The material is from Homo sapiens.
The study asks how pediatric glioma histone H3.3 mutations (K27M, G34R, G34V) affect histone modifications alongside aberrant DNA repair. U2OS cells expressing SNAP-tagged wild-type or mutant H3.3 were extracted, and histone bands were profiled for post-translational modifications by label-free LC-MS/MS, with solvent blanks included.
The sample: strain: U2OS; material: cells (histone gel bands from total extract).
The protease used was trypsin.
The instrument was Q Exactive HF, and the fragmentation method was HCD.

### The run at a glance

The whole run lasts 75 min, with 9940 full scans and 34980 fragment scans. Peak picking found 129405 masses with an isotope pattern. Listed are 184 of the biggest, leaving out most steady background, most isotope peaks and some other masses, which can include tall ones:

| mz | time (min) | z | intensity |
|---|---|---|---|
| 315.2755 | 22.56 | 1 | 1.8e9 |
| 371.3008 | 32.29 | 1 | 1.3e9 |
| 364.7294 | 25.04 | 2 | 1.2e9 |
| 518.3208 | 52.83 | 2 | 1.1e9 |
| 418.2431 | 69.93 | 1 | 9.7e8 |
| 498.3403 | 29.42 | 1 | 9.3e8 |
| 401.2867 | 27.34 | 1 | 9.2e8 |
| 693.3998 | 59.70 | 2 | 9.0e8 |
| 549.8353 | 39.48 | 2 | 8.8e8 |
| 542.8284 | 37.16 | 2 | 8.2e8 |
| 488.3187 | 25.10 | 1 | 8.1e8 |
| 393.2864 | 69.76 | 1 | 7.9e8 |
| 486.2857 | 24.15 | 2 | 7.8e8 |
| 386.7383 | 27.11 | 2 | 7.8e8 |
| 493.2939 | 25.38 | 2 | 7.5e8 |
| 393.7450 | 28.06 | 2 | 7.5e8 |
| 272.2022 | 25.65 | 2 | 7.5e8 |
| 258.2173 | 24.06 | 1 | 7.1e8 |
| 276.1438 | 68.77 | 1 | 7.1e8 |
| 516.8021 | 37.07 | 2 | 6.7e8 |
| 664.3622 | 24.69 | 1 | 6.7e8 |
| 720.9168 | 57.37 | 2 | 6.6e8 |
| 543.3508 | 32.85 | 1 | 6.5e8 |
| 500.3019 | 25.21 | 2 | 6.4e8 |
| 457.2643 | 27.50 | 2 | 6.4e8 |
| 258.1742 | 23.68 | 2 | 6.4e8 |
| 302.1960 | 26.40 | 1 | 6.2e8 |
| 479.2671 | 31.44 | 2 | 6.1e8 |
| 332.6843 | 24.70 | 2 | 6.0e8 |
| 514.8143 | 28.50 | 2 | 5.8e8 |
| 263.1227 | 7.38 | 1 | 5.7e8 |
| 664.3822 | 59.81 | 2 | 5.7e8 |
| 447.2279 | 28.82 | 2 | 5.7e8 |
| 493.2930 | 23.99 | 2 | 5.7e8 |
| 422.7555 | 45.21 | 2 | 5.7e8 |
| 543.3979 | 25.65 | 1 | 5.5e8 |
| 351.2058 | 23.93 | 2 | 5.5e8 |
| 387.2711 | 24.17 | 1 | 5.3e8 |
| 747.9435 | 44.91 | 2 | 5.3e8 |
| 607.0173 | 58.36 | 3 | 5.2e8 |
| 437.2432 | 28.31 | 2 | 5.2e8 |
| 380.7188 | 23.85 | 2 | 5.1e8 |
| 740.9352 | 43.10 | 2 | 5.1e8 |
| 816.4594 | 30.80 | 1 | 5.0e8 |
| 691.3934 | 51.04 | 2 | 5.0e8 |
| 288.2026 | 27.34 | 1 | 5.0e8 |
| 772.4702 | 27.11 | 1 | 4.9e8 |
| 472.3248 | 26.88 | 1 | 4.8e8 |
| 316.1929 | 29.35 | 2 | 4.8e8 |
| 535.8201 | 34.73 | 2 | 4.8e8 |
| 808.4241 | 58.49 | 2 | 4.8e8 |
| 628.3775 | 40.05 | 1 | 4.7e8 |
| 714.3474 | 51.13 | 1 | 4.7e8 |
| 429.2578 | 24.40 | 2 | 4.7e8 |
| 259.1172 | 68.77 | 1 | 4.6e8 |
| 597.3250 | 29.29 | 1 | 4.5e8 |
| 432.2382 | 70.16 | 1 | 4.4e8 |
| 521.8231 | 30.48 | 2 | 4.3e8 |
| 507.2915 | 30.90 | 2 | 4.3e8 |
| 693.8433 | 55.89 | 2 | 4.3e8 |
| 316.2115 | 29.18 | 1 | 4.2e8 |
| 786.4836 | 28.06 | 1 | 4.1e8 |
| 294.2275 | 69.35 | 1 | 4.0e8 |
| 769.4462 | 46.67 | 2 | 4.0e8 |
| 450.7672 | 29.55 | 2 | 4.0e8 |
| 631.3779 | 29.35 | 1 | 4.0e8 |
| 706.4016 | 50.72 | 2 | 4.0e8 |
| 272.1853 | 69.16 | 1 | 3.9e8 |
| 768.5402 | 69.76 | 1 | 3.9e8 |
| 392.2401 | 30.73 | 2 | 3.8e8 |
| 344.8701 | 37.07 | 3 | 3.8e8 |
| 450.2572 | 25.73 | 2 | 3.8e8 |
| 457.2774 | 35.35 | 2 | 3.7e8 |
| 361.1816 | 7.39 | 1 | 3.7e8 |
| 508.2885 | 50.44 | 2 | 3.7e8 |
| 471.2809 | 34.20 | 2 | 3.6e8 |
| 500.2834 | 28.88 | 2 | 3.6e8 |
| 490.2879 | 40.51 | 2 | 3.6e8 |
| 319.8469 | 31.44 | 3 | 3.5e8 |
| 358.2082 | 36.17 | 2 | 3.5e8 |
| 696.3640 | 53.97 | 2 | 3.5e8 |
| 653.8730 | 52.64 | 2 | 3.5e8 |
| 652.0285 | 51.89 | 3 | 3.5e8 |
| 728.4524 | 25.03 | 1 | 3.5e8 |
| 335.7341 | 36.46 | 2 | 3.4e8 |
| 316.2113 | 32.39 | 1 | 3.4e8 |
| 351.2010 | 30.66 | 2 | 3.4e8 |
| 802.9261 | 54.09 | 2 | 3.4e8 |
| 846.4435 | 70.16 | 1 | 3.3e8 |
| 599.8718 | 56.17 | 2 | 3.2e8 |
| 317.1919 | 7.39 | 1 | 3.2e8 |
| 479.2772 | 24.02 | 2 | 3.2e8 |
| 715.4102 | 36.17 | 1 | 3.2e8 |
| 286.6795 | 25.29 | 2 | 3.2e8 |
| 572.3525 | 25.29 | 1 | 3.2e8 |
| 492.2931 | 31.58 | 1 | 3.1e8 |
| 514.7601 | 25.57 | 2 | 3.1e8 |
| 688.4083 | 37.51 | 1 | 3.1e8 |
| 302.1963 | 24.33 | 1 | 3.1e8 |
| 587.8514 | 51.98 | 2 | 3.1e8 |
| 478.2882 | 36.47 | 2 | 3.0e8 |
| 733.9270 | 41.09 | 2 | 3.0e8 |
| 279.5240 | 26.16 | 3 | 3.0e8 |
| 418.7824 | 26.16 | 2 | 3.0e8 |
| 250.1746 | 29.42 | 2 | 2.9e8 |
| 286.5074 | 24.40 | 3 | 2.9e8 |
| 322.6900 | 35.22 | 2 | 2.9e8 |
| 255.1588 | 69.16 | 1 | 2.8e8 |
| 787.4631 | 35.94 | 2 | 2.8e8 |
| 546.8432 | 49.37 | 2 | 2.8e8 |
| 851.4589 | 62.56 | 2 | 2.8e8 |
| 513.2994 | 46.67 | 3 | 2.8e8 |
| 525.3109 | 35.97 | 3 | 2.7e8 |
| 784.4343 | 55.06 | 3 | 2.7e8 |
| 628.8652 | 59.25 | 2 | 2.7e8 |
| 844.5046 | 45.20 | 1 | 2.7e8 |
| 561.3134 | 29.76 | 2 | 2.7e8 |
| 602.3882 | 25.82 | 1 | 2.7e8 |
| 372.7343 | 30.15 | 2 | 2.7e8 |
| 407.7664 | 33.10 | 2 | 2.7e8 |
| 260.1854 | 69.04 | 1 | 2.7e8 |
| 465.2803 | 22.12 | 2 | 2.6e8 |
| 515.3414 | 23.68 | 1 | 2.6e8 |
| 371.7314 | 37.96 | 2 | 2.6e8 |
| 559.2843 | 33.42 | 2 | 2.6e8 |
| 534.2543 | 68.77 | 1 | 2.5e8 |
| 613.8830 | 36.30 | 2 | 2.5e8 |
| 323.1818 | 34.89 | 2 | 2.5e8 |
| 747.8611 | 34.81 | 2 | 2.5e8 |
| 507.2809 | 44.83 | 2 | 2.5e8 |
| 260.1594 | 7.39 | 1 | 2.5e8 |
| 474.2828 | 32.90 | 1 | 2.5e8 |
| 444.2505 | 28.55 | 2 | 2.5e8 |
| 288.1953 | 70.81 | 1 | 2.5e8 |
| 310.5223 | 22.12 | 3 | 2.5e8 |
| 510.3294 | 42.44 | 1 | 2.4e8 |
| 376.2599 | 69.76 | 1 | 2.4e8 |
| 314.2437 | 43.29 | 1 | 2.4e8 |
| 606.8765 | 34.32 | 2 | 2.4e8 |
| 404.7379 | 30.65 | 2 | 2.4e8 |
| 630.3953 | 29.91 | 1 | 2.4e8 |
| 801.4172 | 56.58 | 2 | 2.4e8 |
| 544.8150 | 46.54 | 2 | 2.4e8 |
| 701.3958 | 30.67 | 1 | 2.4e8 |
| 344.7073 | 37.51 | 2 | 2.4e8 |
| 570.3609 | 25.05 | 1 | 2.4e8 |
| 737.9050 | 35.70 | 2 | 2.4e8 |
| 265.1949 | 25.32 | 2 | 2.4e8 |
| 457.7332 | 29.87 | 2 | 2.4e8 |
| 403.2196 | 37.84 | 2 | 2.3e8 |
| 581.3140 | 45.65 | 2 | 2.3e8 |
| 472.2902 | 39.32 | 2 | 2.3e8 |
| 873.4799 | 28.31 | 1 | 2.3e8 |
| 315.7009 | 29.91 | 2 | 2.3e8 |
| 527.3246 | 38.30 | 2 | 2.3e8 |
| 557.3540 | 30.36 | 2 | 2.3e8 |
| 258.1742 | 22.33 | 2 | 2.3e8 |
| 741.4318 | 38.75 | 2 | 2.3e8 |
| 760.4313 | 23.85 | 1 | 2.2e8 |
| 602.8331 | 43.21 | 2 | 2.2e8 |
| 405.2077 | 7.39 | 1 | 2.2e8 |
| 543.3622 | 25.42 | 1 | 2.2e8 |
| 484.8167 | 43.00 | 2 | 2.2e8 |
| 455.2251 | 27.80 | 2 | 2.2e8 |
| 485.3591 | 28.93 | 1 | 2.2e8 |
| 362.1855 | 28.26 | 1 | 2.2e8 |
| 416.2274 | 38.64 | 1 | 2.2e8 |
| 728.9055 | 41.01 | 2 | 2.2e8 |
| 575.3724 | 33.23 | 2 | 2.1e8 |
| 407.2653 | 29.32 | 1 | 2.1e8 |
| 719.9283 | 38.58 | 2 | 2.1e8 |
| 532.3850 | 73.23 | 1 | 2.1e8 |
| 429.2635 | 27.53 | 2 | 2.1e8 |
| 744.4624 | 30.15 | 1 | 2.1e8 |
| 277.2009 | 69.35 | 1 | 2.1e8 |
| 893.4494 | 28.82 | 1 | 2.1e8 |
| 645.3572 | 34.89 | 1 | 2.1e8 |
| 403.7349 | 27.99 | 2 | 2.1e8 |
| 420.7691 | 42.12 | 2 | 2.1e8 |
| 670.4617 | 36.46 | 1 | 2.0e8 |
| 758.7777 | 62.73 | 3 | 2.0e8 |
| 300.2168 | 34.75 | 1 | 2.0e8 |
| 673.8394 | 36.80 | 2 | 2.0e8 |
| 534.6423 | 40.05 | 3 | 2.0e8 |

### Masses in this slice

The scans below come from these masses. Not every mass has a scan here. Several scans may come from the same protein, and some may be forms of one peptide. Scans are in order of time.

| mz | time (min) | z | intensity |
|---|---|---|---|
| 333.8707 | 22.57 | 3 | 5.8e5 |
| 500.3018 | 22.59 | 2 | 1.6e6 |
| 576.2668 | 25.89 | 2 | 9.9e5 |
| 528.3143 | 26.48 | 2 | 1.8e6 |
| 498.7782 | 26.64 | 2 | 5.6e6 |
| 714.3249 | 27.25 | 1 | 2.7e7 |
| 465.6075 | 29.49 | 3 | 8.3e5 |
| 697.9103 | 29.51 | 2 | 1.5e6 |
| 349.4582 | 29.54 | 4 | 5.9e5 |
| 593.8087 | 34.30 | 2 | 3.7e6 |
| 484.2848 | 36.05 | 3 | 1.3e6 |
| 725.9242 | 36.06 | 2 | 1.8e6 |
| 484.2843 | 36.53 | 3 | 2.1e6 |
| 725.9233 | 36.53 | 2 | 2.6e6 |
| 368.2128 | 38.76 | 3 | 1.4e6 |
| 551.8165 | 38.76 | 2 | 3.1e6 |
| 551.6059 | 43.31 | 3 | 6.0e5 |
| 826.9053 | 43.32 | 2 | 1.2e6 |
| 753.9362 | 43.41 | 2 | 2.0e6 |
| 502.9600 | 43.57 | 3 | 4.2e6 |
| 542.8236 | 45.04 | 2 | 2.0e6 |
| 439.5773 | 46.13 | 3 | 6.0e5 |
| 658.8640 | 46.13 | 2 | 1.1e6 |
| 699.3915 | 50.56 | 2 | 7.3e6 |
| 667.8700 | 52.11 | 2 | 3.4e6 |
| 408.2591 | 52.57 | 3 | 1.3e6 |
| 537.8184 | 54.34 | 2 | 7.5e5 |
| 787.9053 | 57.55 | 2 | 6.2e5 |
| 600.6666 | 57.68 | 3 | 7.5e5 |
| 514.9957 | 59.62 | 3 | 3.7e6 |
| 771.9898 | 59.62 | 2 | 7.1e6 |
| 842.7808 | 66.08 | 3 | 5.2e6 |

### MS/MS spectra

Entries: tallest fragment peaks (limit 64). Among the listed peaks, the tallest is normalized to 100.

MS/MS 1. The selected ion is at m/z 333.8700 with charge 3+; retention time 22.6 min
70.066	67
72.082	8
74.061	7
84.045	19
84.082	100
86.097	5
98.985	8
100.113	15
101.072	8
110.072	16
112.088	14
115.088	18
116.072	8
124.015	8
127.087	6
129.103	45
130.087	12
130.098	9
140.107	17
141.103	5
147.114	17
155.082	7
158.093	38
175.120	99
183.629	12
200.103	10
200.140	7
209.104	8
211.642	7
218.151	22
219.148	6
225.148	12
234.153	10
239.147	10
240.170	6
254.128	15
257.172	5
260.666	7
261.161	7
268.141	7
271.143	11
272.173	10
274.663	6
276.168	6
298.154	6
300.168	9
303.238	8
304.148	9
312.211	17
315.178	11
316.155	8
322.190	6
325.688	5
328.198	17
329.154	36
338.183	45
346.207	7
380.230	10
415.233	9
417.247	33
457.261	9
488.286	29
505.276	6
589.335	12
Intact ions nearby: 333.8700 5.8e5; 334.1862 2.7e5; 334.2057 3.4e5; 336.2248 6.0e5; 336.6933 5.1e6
Sequences that fit: {"KKGPTAAQAK": "almost certain, 99%"}
Annotation: 147.114 = y1; 74.061 = y1++; 218.151 = y2; 346.207 = y3; 417.247 = y4; 488.286 = y5; 589.335 = y6; 129.103 = b2++; 130.087 = y1-NH3; 200.140 = y2-H2O; 240.170 = b2-NH3; 328.198 = precursor-NH3+++; 271.143 = AAQ internal; 70.066 = immonium P; 84.045 = immonium Q-NH3; 84.082 = immonium K-NH3; 101.072 = immonium Q

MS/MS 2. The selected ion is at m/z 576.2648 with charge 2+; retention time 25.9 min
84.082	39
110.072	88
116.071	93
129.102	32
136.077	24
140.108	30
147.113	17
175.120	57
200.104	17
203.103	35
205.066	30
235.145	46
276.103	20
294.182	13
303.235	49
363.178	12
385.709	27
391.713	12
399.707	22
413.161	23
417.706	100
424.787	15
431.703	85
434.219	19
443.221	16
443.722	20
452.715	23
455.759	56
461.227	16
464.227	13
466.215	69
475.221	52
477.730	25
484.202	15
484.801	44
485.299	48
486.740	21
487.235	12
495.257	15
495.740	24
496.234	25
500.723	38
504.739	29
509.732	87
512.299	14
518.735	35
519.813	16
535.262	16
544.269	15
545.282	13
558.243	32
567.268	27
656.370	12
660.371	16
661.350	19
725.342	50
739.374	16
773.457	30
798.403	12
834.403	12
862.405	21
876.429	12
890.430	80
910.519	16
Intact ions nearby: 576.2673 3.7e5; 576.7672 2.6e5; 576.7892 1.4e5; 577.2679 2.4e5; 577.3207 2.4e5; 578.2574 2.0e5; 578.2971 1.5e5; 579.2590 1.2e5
Sequences that fit: {"M[Oxidation]GAHAGK[Propionyl]HSSP": "highly likely, 90%"}
Annotation: 116.071 = y1; 203.103 = y2; 739.374 = y7; 876.429 = y8; 205.066 = b2; 276.103 = b3; 413.161 = b4; 484.202 = b5; 725.342 = b7; 363.178 = b7++; 862.405 = b8; 431.703 = b8++; 475.221 = b9++; 518.735 = b10++; 798.403 = b8-CH4SO; 466.215 = b9-H2O++; 509.732 = b10-H2O++; 834.403 = a8; 544.269 = precursor-CH4SO++; 567.268 = precursor-H2O++; 110.072 = immonium H

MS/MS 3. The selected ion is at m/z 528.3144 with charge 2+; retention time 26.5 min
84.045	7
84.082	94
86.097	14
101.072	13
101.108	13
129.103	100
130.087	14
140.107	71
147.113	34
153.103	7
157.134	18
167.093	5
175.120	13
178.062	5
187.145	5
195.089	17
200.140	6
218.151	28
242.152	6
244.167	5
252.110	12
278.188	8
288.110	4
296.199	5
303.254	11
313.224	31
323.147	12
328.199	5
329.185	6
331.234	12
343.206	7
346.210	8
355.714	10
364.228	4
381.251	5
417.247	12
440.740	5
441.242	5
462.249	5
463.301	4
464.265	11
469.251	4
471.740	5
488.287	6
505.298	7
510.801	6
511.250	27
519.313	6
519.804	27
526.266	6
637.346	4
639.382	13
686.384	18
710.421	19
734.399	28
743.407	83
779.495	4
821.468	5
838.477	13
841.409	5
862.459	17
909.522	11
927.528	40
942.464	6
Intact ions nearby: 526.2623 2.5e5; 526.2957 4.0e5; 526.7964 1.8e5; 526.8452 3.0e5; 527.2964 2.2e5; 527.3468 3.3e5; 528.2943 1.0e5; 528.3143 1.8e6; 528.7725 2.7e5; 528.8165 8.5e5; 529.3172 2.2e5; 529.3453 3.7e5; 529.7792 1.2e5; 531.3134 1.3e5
Against scan 1, the neutral mass is about 56.03 Da heavier. The peaks in common include scan 1's y1, y2, y3, y4 and y5.
Sequences that fit: {"KK[Propionyl]GPTAAQAK": "highly likely, 90%"}
Annotation: 147.113 = y1; 218.151 = y2; 346.210 = y3; 417.247 = y4; 488.287 = y5; 686.384 = y7; 743.407 = y8; 927.528 = y9; 464.265 = y9++; 313.224 = b2; 639.382 = b6; 710.421 = b7; 355.714 = b7++; 838.477 = b8; 909.522 = b9; 129.103 = y1-H2O; 130.087 = y1-NH3; 200.140 = y2-H2O; 328.199 = y3-H2O; 329.185 = y3-NH3; 296.199 = b2-NH3; 101.108 = a1; 519.313 = precursor-H2O++; 519.804 = precursor-NH3++; 242.152 = K[Propionyl]G internal; 84.045 = immonium Q-NH3; 84.082 = immonium K-NH3; 101.072 = immonium Q

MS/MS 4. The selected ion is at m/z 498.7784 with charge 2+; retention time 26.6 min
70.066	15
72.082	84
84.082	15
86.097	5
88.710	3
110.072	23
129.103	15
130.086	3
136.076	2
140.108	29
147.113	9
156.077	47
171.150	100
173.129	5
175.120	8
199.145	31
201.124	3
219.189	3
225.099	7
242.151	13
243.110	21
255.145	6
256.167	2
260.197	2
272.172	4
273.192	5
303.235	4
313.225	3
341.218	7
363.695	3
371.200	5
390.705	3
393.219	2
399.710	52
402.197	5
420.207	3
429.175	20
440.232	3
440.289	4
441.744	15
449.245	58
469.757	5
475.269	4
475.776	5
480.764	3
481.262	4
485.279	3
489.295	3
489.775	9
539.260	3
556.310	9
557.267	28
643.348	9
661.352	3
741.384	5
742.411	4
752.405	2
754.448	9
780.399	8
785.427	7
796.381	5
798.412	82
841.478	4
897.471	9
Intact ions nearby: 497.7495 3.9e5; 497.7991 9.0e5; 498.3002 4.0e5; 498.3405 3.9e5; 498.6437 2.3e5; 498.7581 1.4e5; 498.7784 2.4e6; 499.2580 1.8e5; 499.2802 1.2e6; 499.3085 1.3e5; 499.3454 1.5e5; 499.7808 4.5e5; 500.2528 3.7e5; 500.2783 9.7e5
Sequences that fit: {"VVGK[Propionyl]KGESH": "highly likely, 90%"}
Annotation: 156.077 = y1; 243.110 = y2; 429.175 = y4; 557.267 = y5; 741.384 = y6; 371.200 = y6++; 798.412 = y7; 399.710 = y7++; 449.245 = y8++; 199.145 = b2; 256.167 = b3; 440.289 = b4; 754.448 = b7; 841.478 = b8; 225.099 = y2-H2O; 539.260 = y5-H2O; 780.399 = y7-H2O; 390.705 = y7-H2O++; 171.150 = a2; 489.775 = precursor-H2O++; 242.151 = GK[Propionyl] internal; 313.225 = K[Propionyl]K internal; 341.218 = VGK[Propionyl] internal; 402.197 = KGES internal; 72.082 = immonium V; 84.082 = immonium K-NH3; 110.072 = immonium H

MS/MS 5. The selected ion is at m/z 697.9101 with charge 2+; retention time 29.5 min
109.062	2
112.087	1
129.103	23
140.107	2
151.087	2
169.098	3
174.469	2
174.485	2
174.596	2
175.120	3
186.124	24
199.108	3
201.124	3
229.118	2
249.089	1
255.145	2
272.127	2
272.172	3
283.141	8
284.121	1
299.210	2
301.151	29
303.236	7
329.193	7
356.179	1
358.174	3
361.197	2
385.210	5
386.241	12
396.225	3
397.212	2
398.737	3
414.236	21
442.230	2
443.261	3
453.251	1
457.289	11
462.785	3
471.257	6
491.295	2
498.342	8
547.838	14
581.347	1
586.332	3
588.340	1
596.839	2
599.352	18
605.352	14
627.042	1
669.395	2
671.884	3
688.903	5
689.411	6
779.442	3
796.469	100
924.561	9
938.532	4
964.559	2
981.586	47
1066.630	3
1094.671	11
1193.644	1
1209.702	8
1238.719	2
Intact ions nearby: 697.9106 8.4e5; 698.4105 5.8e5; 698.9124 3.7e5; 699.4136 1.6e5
Sequences that fit: {"GKDIGKPIEKGPR": "almost certain, 99%"}
Annotation: 175.120 = y1; 272.172 = y2; 329.193 = y3; 457.289 = y4; 586.332 = y5; 796.469 = y7; 398.737 = y7++; 924.561 = y8; 462.785 = y8++; 981.586 = y9; 491.295 = y9++; 1094.671 = y10; 547.838 = y10++; 1209.702 = y11; 605.352 = y11++; 669.395 = y12++; 186.124 = b2; 301.151 = b3; 414.236 = b4; 471.257 = b5; 599.352 = b6; 938.532 = b9; 1066.630 = b10; 255.145 = y2-NH3; 779.442 = y7-NH3; 964.559 = y9-NH3; 596.839 = y11-NH3++; 169.098 = b2-NH3; 283.141 = b3-H2O; 284.121 = b3-NH3; 396.225 = b4-H2O; 397.212 = b4-NH3; 453.251 = b5-H2O; 581.347 = b6-H2O; 386.241 = a4; 443.261 = a5; 688.903 = precursor-H2O++; 201.124 = DI-CO internal; 229.118 = DI internal; 299.210 = IGK internal; 112.087 = immonium R-NH3

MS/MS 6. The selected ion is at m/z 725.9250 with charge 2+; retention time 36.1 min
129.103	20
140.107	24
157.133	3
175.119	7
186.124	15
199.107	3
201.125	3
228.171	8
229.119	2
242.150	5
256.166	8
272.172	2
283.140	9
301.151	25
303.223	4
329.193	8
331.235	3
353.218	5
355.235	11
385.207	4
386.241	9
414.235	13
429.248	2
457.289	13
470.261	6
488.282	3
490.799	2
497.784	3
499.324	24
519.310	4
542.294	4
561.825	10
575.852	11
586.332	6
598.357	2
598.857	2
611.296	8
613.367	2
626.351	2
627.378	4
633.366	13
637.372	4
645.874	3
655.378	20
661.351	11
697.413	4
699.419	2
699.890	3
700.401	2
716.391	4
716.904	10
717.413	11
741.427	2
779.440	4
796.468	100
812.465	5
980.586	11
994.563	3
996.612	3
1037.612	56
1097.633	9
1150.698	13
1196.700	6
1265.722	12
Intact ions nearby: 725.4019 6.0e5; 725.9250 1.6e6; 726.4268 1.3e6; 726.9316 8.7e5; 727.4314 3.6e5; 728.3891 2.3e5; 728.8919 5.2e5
Relative to scan 5, this peptide measures about 56.03 Da heavier. Shared peaks include that scan's b3, b4, y1, y2, y3, y4, y5 and y7. Shifted by that mass, divided by the ion's charge: scan 5's b6 to 655.378, b9 to 994.563, y8 to 980.586, y8++ to 490.799, y9 to 1037.612.
Sequences that fit: {"GKDIGK[Propionyl]PIEKGPR": "highly likely, 90%"}
Annotation: 175.119 = y1; 272.172 = y2; 329.193 = y3; 457.289 = y4; 586.332 = y5; 699.419 = y6; 796.468 = y7; 980.586 = y8; 490.799 = y8++; 1037.612 = y9; 519.310 = y9++; 1150.698 = y10; 575.852 = y10++; 1265.722 = y11; 633.366 = y11++; 697.413 = y12++; 186.124 = b2; 301.151 = b3; 414.235 = b4; 655.378 = b6; 994.563 = b9; 497.784 = b9++; 561.825 = b10++; 779.440 = y7-NH3; 283.140 = b3-H2O; 637.372 = b6-H2O; 386.241 = a4; 717.413 = precursor-NH3++; 201.125 = DI-CO internal; 229.119 = DI internal; 242.150 = GK[Propionyl] internal; 355.235 = IGK[Propionyl] internal; 470.261 = DIGK[Propionyl] internal

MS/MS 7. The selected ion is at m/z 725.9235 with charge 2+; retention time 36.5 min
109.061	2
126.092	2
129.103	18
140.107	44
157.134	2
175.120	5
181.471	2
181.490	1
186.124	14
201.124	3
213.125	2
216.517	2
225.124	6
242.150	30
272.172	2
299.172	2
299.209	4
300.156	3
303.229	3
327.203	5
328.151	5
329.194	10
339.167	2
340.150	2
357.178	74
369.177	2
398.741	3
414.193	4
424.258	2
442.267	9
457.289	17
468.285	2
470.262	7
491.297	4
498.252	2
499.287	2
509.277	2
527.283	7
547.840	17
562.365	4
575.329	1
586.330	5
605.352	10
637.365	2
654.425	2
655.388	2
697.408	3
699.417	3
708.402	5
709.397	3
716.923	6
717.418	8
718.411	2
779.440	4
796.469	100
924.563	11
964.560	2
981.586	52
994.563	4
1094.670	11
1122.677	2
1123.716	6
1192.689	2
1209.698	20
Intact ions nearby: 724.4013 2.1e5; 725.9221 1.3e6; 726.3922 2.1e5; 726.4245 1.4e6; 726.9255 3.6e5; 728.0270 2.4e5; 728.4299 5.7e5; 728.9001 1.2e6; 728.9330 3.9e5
The same precursor as scan 6 and at about the same time. A modification may sit on another residue here, which would move the fragments between the two sites. The peaks in common include that scan's y1, y2, y3, y4, y5, y6, y7 and y12++.
Sequences that fit: {"GK[Propionyl]DIGKPIEKGPR": "highly likely, 90%"}
Annotation: 175.120 = y1; 272.172 = y2; 329.194 = y3; 457.289 = y4; 586.330 = y5; 699.417 = y6; 796.469 = y7; 398.741 = y7++; 924.563 = y8; 981.586 = y9; 491.297 = y9++; 1094.670 = y10; 547.840 = y10++; 1209.698 = y11; 605.352 = y11++; 697.408 = y12++; 242.150 = b2; 357.178 = b3; 470.262 = b4; 527.283 = b5; 994.563 = b9; 779.440 = y7-NH3; 964.560 = y9-NH3; 225.124 = b2-NH3; 339.167 = b3-H2O; 340.150 = b3-NH3; 509.277 = b5-H2O; 637.365 = b6-H2O; 424.258 = b8-H2O++; 442.267 = a4; 499.287 = a5; 716.923 = precursor-H2O++; 186.124 = GK internal; 299.209 = IGK internal; 300.156 = K[Propionyl]D internal; 468.285 = KPIE internal

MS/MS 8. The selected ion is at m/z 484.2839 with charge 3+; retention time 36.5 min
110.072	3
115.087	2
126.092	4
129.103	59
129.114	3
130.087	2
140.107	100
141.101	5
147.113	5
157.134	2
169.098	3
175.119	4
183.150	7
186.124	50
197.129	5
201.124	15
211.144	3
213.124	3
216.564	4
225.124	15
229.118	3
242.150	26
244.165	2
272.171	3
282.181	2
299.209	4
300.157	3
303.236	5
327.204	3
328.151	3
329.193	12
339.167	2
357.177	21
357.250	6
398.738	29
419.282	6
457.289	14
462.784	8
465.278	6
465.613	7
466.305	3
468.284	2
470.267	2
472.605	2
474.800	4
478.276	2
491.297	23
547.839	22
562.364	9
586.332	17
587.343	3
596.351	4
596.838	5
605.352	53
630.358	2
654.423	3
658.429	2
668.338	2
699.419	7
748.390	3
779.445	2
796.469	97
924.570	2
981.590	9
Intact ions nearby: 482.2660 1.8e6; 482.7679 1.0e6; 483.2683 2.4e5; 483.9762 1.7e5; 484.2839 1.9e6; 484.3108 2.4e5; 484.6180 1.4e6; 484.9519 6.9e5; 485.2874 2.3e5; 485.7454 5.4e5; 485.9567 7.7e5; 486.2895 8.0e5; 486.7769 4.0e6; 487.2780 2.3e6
Same neutral mass as scan 7, at another charge and at about the same time. The peaks in common include that scan's y6, y7, y7++, y8, y9, y9++, y10++ and y11++.
Sequences that fit: {"GK[Propionyl]DIGKPIEKGPR": "highly likely, 90%"}
Annotation: 175.119 = y1; 272.171 = y2; 329.193 = y3; 457.289 = y4; 586.332 = y5; 699.419 = y6; 796.469 = y7; 398.738 = y7++; 924.570 = y8; 462.784 = y8++; 981.590 = y9; 491.297 = y9++; 547.839 = y10++; 605.352 = y11++; 465.278 = y12+++; 242.150 = b2; 357.177 = b3; 470.267 = b4; 779.445 = y7-NH3; 596.351 = y11-H2O++; 596.838 = y11-NH3++; 225.124 = b2-NH3; 339.167 = b3-H2O; 630.358 = b12-NH3++; 478.276 = precursor-H2O+++; 183.150 = PI-CO internal; 186.124 = GK internal; 201.124 = DI-CO internal; 211.144 = PI internal; 229.118 = DI internal; 299.209 = IGK internal; 300.157 = K[Propionyl]D internal; 468.284 = KPIE internal; 129.114 = immonium R; 465.613 = y12+++ iso1

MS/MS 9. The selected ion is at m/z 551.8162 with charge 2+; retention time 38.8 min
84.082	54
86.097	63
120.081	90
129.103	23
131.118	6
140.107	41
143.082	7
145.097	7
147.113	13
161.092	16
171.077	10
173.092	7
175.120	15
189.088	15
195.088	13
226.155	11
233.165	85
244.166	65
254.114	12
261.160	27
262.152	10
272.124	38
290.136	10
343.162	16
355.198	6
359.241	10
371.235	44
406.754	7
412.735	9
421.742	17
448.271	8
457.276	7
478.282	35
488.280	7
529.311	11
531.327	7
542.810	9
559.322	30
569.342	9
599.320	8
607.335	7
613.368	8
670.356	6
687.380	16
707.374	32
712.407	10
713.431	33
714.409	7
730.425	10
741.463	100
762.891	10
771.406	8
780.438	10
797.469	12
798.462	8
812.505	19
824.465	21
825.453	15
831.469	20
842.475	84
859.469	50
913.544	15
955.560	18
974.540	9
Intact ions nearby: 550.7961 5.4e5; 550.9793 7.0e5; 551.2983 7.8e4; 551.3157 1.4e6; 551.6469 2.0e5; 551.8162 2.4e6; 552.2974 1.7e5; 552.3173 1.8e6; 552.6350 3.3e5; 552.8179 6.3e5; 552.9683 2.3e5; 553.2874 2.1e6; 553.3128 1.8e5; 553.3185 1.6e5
Sequences that fit: {"FLEK[Propionyl]REPK": "highly likely, 90%"}
Annotation: 147.113 = y1; 244.166 = y2; 529.311 = y4; 713.431 = y5; 842.475 = y6; 421.742 = y6++; 955.560 = y7; 478.282 = y7++; 261.160 = b2; 730.425 = b5; 859.469 = b6; 129.103 = y1-H2O; 226.155 = y2-H2O; 355.198 = y3-H2O; 824.465 = y6-H2O; 825.453 = y6-NH3; 412.735 = y6-H2O++; 233.165 = a2; 831.469 = a6; 542.810 = precursor-H2O++; 599.320 = EK[Propionyl]RE internal; 84.082 = immonium K-NH3; 86.097 = immonium L/I; 120.081 = immonium F

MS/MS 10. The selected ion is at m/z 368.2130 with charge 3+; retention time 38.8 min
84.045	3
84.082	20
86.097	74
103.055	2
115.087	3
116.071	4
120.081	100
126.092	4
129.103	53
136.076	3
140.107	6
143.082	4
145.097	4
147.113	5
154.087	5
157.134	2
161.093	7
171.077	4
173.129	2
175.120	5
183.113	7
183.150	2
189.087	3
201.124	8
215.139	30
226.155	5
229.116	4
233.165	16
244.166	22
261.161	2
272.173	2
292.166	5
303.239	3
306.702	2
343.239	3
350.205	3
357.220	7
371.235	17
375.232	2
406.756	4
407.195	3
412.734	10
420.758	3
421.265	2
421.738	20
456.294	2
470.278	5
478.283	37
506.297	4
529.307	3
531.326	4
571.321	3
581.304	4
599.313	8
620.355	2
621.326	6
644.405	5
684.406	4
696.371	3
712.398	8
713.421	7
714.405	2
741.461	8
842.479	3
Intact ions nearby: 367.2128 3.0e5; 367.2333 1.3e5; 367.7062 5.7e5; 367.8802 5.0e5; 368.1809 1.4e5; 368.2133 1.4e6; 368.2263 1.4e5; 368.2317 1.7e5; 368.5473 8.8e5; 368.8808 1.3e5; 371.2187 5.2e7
The same neutral mass as scan 9, in a different charge state and at about the same time. Shared peaks include that scan's b2, y1, y2, y4, y5, y6, y6++ and y7++.
Sequences that fit: {"FLEK[Propionyl]REPK": "highly likely, 90%"}
Annotation: 147.113 = y1; 244.166 = y2; 529.307 = y4; 713.421 = y5; 357.220 = y5++; 842.479 = y6; 421.738 = y6++; 478.283 = y7++; 261.161 = b2; 129.103 = y1-H2O; 226.155 = y2-H2O; 412.734 = y6-H2O++; 233.165 = a2; 599.313 = EK[Propionyl]RE internal; 84.045 = immonium E-H2O; 84.082 = immonium K-NH3; 86.097 = immonium L/I; 120.081 = immonium F

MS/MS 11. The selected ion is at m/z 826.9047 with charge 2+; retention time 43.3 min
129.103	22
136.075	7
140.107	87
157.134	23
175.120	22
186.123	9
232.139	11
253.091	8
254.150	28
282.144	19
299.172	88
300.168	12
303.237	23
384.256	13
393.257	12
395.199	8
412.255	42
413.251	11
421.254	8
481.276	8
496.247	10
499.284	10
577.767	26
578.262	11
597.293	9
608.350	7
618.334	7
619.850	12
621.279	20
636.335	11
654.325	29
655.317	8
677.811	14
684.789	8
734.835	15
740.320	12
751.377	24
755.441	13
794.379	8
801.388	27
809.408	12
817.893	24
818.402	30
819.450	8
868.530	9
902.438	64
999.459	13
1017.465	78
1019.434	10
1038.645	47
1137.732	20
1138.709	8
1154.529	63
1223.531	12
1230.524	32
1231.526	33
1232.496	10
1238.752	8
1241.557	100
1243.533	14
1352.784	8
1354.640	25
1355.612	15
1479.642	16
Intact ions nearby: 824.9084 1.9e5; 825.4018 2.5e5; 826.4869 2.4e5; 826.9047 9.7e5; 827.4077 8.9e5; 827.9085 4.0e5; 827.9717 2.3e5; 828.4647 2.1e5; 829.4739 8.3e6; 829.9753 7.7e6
Sequences that fit: {"K[Propionyl]NISHDTFGTTYGR": "highly likely, 85%"}
Annotation: 175.120 = y1; 232.139 = y2; 395.199 = y3; 496.247 = y4; 597.293 = y5; 654.325 = y6; 801.388 = y7; 902.438 = y8; 1017.465 = y9; 1154.529 = y10; 577.767 = y10++; 1241.557 = y11; 621.279 = y11++; 1354.640 = y12; 677.811 = y12++; 734.835 = y13++; 299.172 = b2; 412.255 = b3; 499.284 = b4; 636.335 = b5; 751.377 = b6; 999.459 = y9-H2O; 1223.531 = y11-H2O; 282.144 = b2-NH3; 481.276 = b4-H2O; 618.334 = b5-H2O; 157.134 = a1; 384.256 = a3; 608.350 = a5; 817.893 = precursor-H2O++; 818.402 = precursor-NH3++; 253.091 = HD internal; 136.075 = immonium Y

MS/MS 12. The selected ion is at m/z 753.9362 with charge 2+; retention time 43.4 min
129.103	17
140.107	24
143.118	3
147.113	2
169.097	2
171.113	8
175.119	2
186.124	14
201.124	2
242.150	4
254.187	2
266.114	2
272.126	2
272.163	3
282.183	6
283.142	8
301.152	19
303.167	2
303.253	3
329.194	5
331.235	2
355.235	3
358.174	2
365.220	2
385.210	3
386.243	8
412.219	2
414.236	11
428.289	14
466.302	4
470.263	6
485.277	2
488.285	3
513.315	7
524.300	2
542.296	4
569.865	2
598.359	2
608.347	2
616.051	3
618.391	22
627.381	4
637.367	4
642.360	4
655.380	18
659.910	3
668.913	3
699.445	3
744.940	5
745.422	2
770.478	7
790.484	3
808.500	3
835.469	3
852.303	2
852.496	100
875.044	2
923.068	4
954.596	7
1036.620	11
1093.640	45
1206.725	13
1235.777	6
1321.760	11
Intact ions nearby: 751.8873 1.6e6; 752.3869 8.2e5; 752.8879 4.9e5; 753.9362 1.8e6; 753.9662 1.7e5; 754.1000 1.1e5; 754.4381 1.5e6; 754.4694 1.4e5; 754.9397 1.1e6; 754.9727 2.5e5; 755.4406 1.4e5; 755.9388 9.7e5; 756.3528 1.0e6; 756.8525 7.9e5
Relative to scan 6, the neutral mass is about 56.02 Da heavier. Recurring here: scan 6's b2, b3, b4, b6, y1 and y3. Shifted by that mass: that scan's y4 to 513.315, y5 to 642.360, y7 to 852.496, y8 to 1036.620, y9 to 1093.640.
Sequences that fit: {"GKDIGK[Propionyl]PIEK[Propionyl]GPR": "highly likely, 90%"}
Annotation: 175.119 = y1; 329.194 = y3; 513.315 = y4; 642.360 = y5; 852.496 = y7; 1036.620 = y8; 1093.640 = y9; 1206.725 = y10; 1321.760 = y11; 186.124 = b2; 301.152 = b3; 414.236 = b4; 655.380 = b6; 835.469 = y7-NH3; 169.097 = b2-NH3; 283.142 = b3-H2O; 637.367 = b6-H2O; 386.243 = a4; 627.381 = a6; 744.940 = precursor-H2O++; 745.422 = precursor-NH3++; 143.118 = IG-CO internal; 171.113 = IG internal; 242.150 = GK[Propionyl] internal; 254.187 = K[Propionyl]P-CO internal; 282.183 = K[Propionyl]P internal; 355.235 = IGK[Propionyl] internal; 470.263 = DIGK[Propionyl] internal

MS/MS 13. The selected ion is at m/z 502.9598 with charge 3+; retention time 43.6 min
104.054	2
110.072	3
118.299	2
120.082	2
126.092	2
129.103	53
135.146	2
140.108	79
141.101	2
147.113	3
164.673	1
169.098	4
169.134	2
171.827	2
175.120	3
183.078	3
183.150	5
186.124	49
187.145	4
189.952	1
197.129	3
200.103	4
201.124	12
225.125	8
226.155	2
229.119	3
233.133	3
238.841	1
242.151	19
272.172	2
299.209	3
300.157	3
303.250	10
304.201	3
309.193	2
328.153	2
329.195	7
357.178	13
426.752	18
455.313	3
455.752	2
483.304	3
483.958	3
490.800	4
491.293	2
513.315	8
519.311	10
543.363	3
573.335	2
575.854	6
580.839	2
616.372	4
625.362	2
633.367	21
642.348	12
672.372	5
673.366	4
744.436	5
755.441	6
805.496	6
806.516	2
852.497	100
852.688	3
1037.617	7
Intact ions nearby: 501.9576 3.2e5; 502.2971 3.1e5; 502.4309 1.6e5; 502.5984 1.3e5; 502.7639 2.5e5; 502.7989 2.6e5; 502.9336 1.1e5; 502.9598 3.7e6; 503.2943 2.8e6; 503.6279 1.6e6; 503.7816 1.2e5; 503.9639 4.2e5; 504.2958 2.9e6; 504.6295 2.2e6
The same neutral mass as scan 12, at another charge and at about the same time. A modification may sit on another residue here, which would move the fragments between the two sites. The peaks in common include scan 12's y1, y3, y4 and y7.
Sequences that fit: {"GK[Propionyl]DIGKPIEK[Propionyl]GPR": "highly likely, 90%"}
Annotation: 175.120 = y1; 272.172 = y2; 329.195 = y3; 513.315 = y4; 755.441 = y6; 852.497 = y7; 426.752 = y7++; 490.800 = y8++; 1037.617 = y9; 519.311 = y9++; 575.854 = y10++; 633.367 = y11++; 242.151 = b2; 357.178 = b3; 225.125 = b2-NH3; 580.839 = b10-H2O++; 186.124 = GK internal; 201.124 = DI-CO internal; 226.155 = KP internal; 229.119 = DI internal; 299.209 = IGK internal; 300.157 = K[Propionyl]D internal

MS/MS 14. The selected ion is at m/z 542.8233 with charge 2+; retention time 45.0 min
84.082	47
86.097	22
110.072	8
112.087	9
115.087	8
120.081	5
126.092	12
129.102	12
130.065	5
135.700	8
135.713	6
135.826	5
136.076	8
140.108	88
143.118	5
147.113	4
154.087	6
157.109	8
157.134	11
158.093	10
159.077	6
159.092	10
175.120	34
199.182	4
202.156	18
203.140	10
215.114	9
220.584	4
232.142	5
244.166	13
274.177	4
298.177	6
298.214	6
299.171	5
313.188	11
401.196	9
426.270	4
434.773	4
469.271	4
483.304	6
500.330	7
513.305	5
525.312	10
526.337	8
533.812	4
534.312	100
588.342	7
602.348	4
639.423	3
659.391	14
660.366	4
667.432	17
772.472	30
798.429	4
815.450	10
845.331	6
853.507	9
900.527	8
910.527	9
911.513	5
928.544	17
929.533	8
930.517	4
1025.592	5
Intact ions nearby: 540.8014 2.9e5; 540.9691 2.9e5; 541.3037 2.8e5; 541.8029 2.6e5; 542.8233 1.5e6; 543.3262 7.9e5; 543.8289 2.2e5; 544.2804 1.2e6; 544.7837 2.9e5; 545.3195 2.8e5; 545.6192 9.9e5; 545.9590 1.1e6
Sequences that fit: {"RLNVK[Propionyl]WGR": "highly likely, 90%"}
Annotation: 175.120 = y1; 232.142 = y2; 602.348 = y4; 815.450 = y6; 928.544 = y7; 483.304 = b4; 667.432 = b5; 853.507 = b6; 910.527 = b7; 157.109 = y1-H2O; 158.093 = y1-NH3; 215.114 = y2-NH3; 401.196 = y3-NH3; 798.429 = y6-NH3; 911.513 = y7-NH3; 533.812 = precursor-H2O++; 534.312 = precursor-NH3++; 86.097 = immonium L/I; 112.087 = immonium R-NH3; 159.092 = immonium W

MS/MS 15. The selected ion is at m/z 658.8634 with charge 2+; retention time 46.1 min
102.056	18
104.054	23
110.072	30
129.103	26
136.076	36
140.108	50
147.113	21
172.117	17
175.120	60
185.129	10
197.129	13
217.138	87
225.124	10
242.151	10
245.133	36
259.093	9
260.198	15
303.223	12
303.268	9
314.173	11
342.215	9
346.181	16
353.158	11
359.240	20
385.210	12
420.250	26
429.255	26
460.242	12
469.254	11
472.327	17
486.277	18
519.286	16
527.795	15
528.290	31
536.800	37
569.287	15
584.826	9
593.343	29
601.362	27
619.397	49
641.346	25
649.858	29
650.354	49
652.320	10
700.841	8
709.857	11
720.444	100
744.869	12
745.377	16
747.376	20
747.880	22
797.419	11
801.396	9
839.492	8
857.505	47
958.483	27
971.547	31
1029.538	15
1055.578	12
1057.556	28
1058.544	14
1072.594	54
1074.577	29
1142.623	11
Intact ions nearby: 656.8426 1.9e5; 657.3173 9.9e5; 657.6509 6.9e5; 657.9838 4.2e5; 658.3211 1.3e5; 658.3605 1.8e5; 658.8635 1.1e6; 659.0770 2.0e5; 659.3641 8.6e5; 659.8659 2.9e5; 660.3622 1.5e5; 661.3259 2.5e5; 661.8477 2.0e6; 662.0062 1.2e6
Sequences that fit: {"MLTNHTFIK[Propionyl]R": "highly likely, 90%"}
Annotation: 175.120 = y1; 359.240 = y2; 472.327 = y3; 619.397 = y4; 720.444 = y5; 857.505 = y6; 429.255 = y6++; 971.547 = y7; 486.277 = y7++; 1072.594 = y8; 536.800 = y8++; 593.343 = y9++; 245.133 = b2; 346.181 = b3; 958.483 = b8; 342.215 = y2-NH3; 839.492 = y6-H2O; 420.250 = y6-H2O++; 1055.578 = y8-NH3; 527.795 = y8-H2O++; 528.290 = y8-NH3++; 584.826 = y9-NH3++; 217.138 = a2; 649.858 = precursor-H2O++; 650.354 = precursor-NH3++; 353.158 = TNH internal; 104.054 = immonium M; 110.072 = immonium H

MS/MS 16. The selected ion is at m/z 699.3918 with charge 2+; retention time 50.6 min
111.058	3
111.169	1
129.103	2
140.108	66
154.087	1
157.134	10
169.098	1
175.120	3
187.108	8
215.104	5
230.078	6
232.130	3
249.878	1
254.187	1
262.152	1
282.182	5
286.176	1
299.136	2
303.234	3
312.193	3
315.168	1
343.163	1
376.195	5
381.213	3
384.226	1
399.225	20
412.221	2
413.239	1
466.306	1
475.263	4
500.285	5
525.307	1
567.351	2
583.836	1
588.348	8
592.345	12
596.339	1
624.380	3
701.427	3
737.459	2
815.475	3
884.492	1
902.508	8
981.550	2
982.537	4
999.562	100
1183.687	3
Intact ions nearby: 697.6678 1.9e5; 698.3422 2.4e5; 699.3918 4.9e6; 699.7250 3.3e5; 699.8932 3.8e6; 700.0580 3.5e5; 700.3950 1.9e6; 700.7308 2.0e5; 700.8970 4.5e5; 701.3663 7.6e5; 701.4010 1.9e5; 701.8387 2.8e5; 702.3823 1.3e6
Sequences that fit: {"DVK[Propionyl]PSNILVNSR": "highly likely, 90%"}
Annotation: 175.120 = y1; 262.152 = y2; 376.195 = y3; 475.263 = y4; 588.348 = y5; 701.427 = y6; 815.475 = y7; 902.508 = y8; 999.562 = y9; 500.285 = y9++; 1183.687 = y10; 592.345 = y10++; 215.104 = b2; 399.225 = b3; 884.492 = y8-H2O; 981.550 = y9-H2O; 982.537 = y9-NH3; 583.836 = y10-NH3++; 381.213 = b3-H2O; 187.108 = a2; 254.187 = K[Propionyl]P-CO internal; 282.182 = K[Propionyl]P internal; 299.136 = PSN internal; 315.168 = SNI internal; 412.221 = PSNI internal; 525.307 = PSNIL internal

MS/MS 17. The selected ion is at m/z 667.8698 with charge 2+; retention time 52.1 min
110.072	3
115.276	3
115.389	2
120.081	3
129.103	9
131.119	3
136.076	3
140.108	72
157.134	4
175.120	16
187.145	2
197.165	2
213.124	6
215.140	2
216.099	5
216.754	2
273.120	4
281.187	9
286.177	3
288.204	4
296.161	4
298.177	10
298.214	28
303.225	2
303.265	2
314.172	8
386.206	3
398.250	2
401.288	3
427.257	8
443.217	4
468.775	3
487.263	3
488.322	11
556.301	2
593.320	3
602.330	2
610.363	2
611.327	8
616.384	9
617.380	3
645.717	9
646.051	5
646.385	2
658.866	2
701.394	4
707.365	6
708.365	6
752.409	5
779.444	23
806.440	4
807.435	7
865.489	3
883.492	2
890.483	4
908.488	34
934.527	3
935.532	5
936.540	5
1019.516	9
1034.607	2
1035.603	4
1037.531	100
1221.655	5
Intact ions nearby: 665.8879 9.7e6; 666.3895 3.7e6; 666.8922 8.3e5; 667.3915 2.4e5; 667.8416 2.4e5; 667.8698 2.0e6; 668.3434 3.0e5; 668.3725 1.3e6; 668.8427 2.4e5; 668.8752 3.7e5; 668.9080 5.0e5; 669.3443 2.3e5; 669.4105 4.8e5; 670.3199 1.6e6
Sequences that fit: {"LK[Propionyl]EEYQSLIR": "highly likely, 90%"}
Annotation: 175.120 = y1; 288.204 = y2; 401.288 = y3; 488.322 = y4; 616.384 = y5; 779.444 = y6; 908.488 = y7; 1037.531 = y8; 1221.655 = y9; 611.327 = y9++; 298.214 = b2; 427.257 = b3; 556.301 = b4; 890.483 = y7-H2O; 1019.516 = y8-H2O; 602.330 = y9-H2O++; 281.187 = b2-NH3; 658.866 = precursor-H2O++; 216.099 = QS internal; 286.177 = K[Propionyl]E-CO internal; 296.161 = K[Propionyl]E-H2O internal; 314.172 = K[Propionyl]E internal; 443.217 = K[Propionyl]EE internal; 136.076 = immonium Y

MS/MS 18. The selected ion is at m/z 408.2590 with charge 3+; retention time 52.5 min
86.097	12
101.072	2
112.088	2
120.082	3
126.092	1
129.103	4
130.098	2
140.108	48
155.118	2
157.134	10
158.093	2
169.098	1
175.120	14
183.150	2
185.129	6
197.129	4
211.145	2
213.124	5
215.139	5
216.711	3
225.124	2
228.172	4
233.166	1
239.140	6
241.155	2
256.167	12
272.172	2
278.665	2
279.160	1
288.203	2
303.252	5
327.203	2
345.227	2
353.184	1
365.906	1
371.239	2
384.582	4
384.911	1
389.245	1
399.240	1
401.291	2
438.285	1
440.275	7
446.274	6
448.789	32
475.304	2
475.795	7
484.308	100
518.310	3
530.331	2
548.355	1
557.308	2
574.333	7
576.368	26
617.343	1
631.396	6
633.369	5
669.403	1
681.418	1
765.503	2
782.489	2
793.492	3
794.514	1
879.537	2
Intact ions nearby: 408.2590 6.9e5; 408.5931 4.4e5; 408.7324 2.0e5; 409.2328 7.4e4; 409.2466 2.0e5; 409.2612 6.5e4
Sequences that fit: {"AK[Propionyl]APLRELLR": "highly likely, 90%"}
Annotation: 175.120 = y1; 288.203 = y2; 401.291 = y3; 530.331 = y4; 448.789 = y7++; 484.308 = y8++; 576.368 = y9++; 384.582 = y9+++; 256.167 = b2; 327.203 = b3; 158.093 = y1-NH3; 669.403 = y5-NH3; 782.489 = y6-NH3; 879.537 = y7-NH3; 440.275 = y7-NH3++; 475.304 = y8-H2O++; 475.795 = y8-NH3++; 239.140 = b2-NH3; 228.172 = a2; 169.098 = AP internal; 183.150 = PL-CO internal; 211.145 = PL internal; 438.285 = APLR internal; 86.097 = immonium L/I; 112.088 = immonium R-NH3

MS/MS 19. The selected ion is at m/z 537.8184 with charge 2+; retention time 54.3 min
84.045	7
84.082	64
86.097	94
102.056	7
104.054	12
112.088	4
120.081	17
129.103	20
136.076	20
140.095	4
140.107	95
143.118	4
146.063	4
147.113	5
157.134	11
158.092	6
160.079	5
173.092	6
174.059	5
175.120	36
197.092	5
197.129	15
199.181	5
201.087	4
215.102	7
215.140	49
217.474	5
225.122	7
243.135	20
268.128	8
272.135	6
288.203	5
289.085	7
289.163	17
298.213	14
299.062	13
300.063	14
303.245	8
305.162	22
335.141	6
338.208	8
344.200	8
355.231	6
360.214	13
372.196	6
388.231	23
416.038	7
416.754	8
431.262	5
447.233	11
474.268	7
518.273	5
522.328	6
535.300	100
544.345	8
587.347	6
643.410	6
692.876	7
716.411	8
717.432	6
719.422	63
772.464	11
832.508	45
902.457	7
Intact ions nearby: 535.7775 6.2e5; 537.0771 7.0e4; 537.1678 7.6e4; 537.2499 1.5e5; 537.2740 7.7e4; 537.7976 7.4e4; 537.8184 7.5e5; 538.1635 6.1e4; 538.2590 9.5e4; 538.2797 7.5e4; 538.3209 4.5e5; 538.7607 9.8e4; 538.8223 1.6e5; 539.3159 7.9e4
Sequences that fit: {"ELLK[Propionyl]FVNR": "highly likely, 90%"}
Annotation: 175.120 = y1; 289.163 = y2; 388.231 = y3; 535.300 = y4; 719.422 = y5; 360.214 = y5++; 832.508 = y6; 416.754 = y6++; 243.135 = b2; 158.092 = y1-NH3; 272.135 = y2-NH3; 518.273 = y4-NH3; 225.122 = b2-H2O; 338.208 = b3-H2O; 522.328 = b4-H2O; 102.056 = a1; 215.140 = a2; 298.213 = LK[Propionyl] internal; 84.045 = immonium E-H2O; 86.097 = immonium L/I; 112.088 = immonium R-NH3; 120.081 = immonium F

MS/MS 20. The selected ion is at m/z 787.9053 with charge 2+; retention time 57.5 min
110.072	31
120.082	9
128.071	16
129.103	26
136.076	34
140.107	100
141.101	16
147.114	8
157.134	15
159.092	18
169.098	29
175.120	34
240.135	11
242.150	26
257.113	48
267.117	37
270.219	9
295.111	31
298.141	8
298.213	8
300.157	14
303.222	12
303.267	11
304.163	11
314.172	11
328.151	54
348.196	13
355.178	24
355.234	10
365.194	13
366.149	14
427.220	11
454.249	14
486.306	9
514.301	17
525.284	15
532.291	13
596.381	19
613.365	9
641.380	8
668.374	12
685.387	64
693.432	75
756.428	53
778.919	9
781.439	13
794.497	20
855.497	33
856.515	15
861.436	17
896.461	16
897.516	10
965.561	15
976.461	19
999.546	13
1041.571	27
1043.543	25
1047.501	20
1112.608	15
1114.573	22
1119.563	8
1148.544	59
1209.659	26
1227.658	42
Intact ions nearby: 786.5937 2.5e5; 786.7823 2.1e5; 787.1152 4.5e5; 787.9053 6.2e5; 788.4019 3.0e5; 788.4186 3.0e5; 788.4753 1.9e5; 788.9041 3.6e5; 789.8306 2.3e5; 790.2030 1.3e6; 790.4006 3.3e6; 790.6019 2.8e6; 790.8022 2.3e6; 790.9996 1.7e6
Sequences that fit: {"MYAPAWVAPEALQK": "almost certain, 99%"}
Annotation: 147.114 = y1; 685.387 = y6; 756.428 = y7; 855.497 = y8; 1041.571 = y9; 1112.608 = y10; 1209.659 = y11; 295.111 = b2; 366.149 = b3; 129.103 = y1-H2O; 267.117 = a2; 240.135 = APA internal; 298.141 = APE internal; 314.172 = EAL internal; 355.178 = PAW internal; 525.284 = PAWVA internal; 136.076 = immonium Y; 159.092 = immonium W

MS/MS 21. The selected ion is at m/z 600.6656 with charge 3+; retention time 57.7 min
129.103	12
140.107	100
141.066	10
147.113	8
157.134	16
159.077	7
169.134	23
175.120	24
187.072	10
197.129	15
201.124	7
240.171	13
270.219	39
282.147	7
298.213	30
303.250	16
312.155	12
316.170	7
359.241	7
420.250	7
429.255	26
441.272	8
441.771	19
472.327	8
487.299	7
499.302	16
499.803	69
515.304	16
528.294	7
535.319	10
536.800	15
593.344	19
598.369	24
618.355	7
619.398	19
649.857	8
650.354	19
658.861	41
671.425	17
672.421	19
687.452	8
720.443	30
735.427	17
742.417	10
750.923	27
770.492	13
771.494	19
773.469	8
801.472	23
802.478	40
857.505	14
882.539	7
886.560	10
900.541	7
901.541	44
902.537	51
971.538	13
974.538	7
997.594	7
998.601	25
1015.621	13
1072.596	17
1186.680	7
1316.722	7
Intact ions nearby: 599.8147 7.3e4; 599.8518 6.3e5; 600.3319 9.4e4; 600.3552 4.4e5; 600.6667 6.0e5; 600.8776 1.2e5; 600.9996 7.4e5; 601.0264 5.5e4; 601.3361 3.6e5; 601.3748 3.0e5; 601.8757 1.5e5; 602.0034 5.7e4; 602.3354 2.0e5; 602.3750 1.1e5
Relative to scan 15, the neutral mass is about 483.26 Da heavier. Shared peaks include scan 15's y4, y5, y6, y6++, y7, y8, y8++ and y9++.
Sequences that fit: {"ADLK[Propionyl]MLTNHTFIK[Propionyl]R": "highly likely, 90%"}
Annotation: 175.120 = y1; 359.241 = y2; 472.327 = y3; 619.398 = y4; 720.443 = y5; 857.505 = y6; 429.255 = y6++; 971.538 = y7; 1072.596 = y8; 536.800 = y8++; 593.344 = y9++; 1316.722 = y10; 658.861 = y10++; 750.923 = y11++; 187.072 = b2; 420.250 = y6-H2O++; 528.294 = y8-NH3++; 649.857 = y10-H2O++; 650.354 = y10-NH3++; 742.417 = y11-NH3++; 282.147 = b3-H2O; 159.077 = a2

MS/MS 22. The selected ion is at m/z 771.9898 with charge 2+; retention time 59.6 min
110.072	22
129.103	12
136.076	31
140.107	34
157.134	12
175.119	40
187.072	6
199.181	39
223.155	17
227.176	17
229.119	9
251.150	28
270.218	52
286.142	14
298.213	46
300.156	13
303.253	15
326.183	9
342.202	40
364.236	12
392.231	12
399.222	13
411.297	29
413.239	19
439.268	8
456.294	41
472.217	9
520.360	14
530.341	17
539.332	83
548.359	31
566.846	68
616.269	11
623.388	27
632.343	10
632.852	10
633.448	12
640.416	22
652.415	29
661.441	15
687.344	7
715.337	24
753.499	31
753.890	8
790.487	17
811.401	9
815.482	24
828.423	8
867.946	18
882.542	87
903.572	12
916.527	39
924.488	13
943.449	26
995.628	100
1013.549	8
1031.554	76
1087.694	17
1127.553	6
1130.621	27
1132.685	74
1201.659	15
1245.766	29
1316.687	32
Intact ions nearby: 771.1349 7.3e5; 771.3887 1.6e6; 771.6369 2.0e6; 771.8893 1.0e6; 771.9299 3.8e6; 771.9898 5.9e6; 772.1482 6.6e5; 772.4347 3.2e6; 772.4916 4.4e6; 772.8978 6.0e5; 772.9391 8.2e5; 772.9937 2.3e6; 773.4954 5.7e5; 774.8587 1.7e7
Sequences that fit: {"K[Propionyl]LIHLEIK[Propionyl]PAIR": "highly likely, 85%"}
Annotation: 175.119 = y1; 456.294 = y4; 640.416 = y5; 753.499 = y6; 882.542 = y7; 995.628 = y8; 1132.685 = y9; 566.846 = y9++; 1245.766 = y10; 623.388 = y10++; 298.213 = b2; 411.297 = b3; 548.359 = b4; 661.441 = b5; 790.487 = b6; 903.572 = b7; 1087.694 = b8; 439.268 = y4-NH3; 530.341 = b4-H2O; 157.134 = a1; 270.218 = a2; 520.360 = a4; 633.448 = a5; 199.181 = LI-CO internal; 223.155 = IH-CO internal; 227.176 = LI internal; 251.150 = IH internal; 364.236 = LIH internal; 110.072 = immonium H

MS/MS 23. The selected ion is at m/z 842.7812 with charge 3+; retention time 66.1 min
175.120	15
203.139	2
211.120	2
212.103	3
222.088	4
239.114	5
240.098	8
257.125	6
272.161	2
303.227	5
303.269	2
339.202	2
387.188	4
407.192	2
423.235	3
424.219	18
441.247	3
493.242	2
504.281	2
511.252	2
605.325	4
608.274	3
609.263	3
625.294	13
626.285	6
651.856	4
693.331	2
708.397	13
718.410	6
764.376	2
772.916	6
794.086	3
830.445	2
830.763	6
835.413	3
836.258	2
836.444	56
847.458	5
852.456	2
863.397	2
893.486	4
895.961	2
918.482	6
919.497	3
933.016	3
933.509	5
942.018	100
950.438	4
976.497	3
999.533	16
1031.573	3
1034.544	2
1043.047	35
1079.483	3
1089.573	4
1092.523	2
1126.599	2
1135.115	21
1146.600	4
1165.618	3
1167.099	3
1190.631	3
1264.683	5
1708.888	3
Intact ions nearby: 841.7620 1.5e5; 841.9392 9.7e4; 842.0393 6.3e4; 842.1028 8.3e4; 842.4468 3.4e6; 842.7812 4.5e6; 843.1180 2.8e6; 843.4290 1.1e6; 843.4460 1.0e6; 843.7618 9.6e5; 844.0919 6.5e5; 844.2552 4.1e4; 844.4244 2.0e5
Sequences that fit: {"QQK[Propionyl]SDPIQEIRDLAEITTLDR isolated at M+1": "highly likely, 90%"}
Annotation: 175.120 = y1; 504.281 = y4; 605.325 = y5; 718.410 = y6; 847.458 = y7; 918.482 = y8; 1031.573 = y9; 1146.600 = y10; 651.856 = y11++; 708.397 = y12++; 772.916 = y13++; 893.486 = y15++; 942.018 = y16++; 999.533 = y17++; 1043.047 = y18++; 1135.115 = y19++; 257.125 = b2; 441.247 = b3; 933.016 = y16-H2O++; 933.509 = y16-NH3++; 1034.544 = y18-NH3++; 1126.599 = y19-NH3++; 1190.631 = y20-NH3++; 239.114 = b2-H2O; 240.098 = b2-NH3; 423.235 = b3-H2O; 424.219 = b3-NH3; 511.252 = b4-NH3; 625.294 = b5-H2O; 626.285 = b5-NH3; 1092.523 = b9-H2O; 895.961 = b15-NH3++; 1167.099 = b20-H2O++; 836.444 = precursor-H2O+++; 272.161 = K[Propionyl]S internal; 339.202 = PIQ internal; 387.188 = K[Propionyl]SD internal

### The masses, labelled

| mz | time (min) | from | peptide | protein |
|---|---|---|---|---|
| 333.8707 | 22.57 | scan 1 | KKGPTAAQAK | EDF1 |
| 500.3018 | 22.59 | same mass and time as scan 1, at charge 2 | KKGPTAAQAK | EDF1 |
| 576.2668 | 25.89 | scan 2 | M[Oxidation]GAHAGK[Propionyl]HSSP | RBM22 |
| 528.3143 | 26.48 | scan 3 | KK[Propionyl]GPTAAQAK | EDF1 |
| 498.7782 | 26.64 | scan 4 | VVGK[Propionyl]KGESH | TXNL1 |
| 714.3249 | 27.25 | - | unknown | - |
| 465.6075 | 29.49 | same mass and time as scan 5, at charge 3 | GKDIGKPIEKGPR | EDF1 |
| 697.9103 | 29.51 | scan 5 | GKDIGKPIEKGPR | EDF1 |
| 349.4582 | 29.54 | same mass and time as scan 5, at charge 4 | GKDIGKPIEKGPR | EDF1 |
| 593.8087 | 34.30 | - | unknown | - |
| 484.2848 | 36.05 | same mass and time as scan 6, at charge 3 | GKDIGK[Propionyl]PIEKGPR | EDF1 |
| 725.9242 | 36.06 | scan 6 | GKDIGK[Propionyl]PIEKGPR | EDF1 |
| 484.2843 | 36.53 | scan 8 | GK[Propionyl]DIGKPIEKGPR | EDF1 |
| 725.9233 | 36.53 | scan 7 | GK[Propionyl]DIGKPIEKGPR | EDF1 |
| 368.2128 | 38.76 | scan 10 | FLEK[Propionyl]REPK | RPF2 |
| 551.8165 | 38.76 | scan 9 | FLEK[Propionyl]REPK | RPF2 |
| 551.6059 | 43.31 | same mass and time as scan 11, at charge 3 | K[Propionyl]NISHDTFGTTYGR | RPF2 |
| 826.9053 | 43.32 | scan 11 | K[Propionyl]NISHDTFGTTYGR | RPF2 |
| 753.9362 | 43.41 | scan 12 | GKDIGK[Propionyl]PIEK[Propionyl]GPR | EDF1 |
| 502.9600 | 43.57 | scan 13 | GK[Propionyl]DIGKPIEK[Propionyl]GPR | EDF1 |
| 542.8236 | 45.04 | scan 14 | RLNVK[Propionyl]WGR | RBM22 |
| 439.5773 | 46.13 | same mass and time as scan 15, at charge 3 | MLTNHTFIK[Propionyl]R | MAP2K2 |
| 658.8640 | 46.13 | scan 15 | MLTNHTFIK[Propionyl]R | MAP2K2 |
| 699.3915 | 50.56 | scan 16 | DVK[Propionyl]PSNILVNSR | MAP2K2 (or a close relative) |
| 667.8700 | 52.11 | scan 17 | LK[Propionyl]EEYQSLIR | UFC1 |
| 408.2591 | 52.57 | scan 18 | AK[Propionyl]APLRELLR | ILK |
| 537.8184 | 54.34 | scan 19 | ELLK[Propionyl]FVNR | DNPEP |
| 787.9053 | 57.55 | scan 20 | MYAPAWVAPEALQK | ILK |
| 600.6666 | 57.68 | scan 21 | ADLK[Propionyl]MLTNHTFIK[Propionyl]R | MAP2K2 |
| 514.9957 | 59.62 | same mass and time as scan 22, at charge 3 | K[Propionyl]LIHLEIK[Propionyl]PAIR | MAP2K2 (or a close relative) |
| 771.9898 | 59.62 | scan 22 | K[Propionyl]LIHLEIK[Propionyl]PAIR | MAP2K2 (or a close relative) |
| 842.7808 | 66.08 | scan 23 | QQK[Propionyl]SDPIQEIRDLAEITTLDR isolated at M+1 | ERP44 |

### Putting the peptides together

- Scans 1, 3, 5, 6, 7, 8, 12 and 13: 2 peptides of Endothelial differentiation-related factor 1 (EDF1, O60869). These scans cover residues 14-23 and 134-146 of its 148 residues.
- Scans 2 and 14: 2 peptides of Pre-mRNA-splicing factor RBM22 (RBM22, Q9NW64). These scans cover residues 297-304 and 410-420 of its 420 residues.
- Scans 9, 10 and 11: 2 peptides of Ribosome production factor 2 homolog (RPF2, Q9H7B2). These scans cover residues 18-25 and 252-265 of its 306 residues.
- Scans 15, 16, 21 and 22: 4 peptides of Dual specificity mitogen-activated protein kinase kinase 2 (MAP2K2, P36507). These scans cover residues 101-112, 194-205 and 358-371 of its 400 residues. 2 of the peptides could also come from a close relative.
- Scans 18 and 20: 2 peptides of Scaffold protein ILK (ILK, Q13418). These scans cover residues 140-149 and 350-363 of its 452 residues.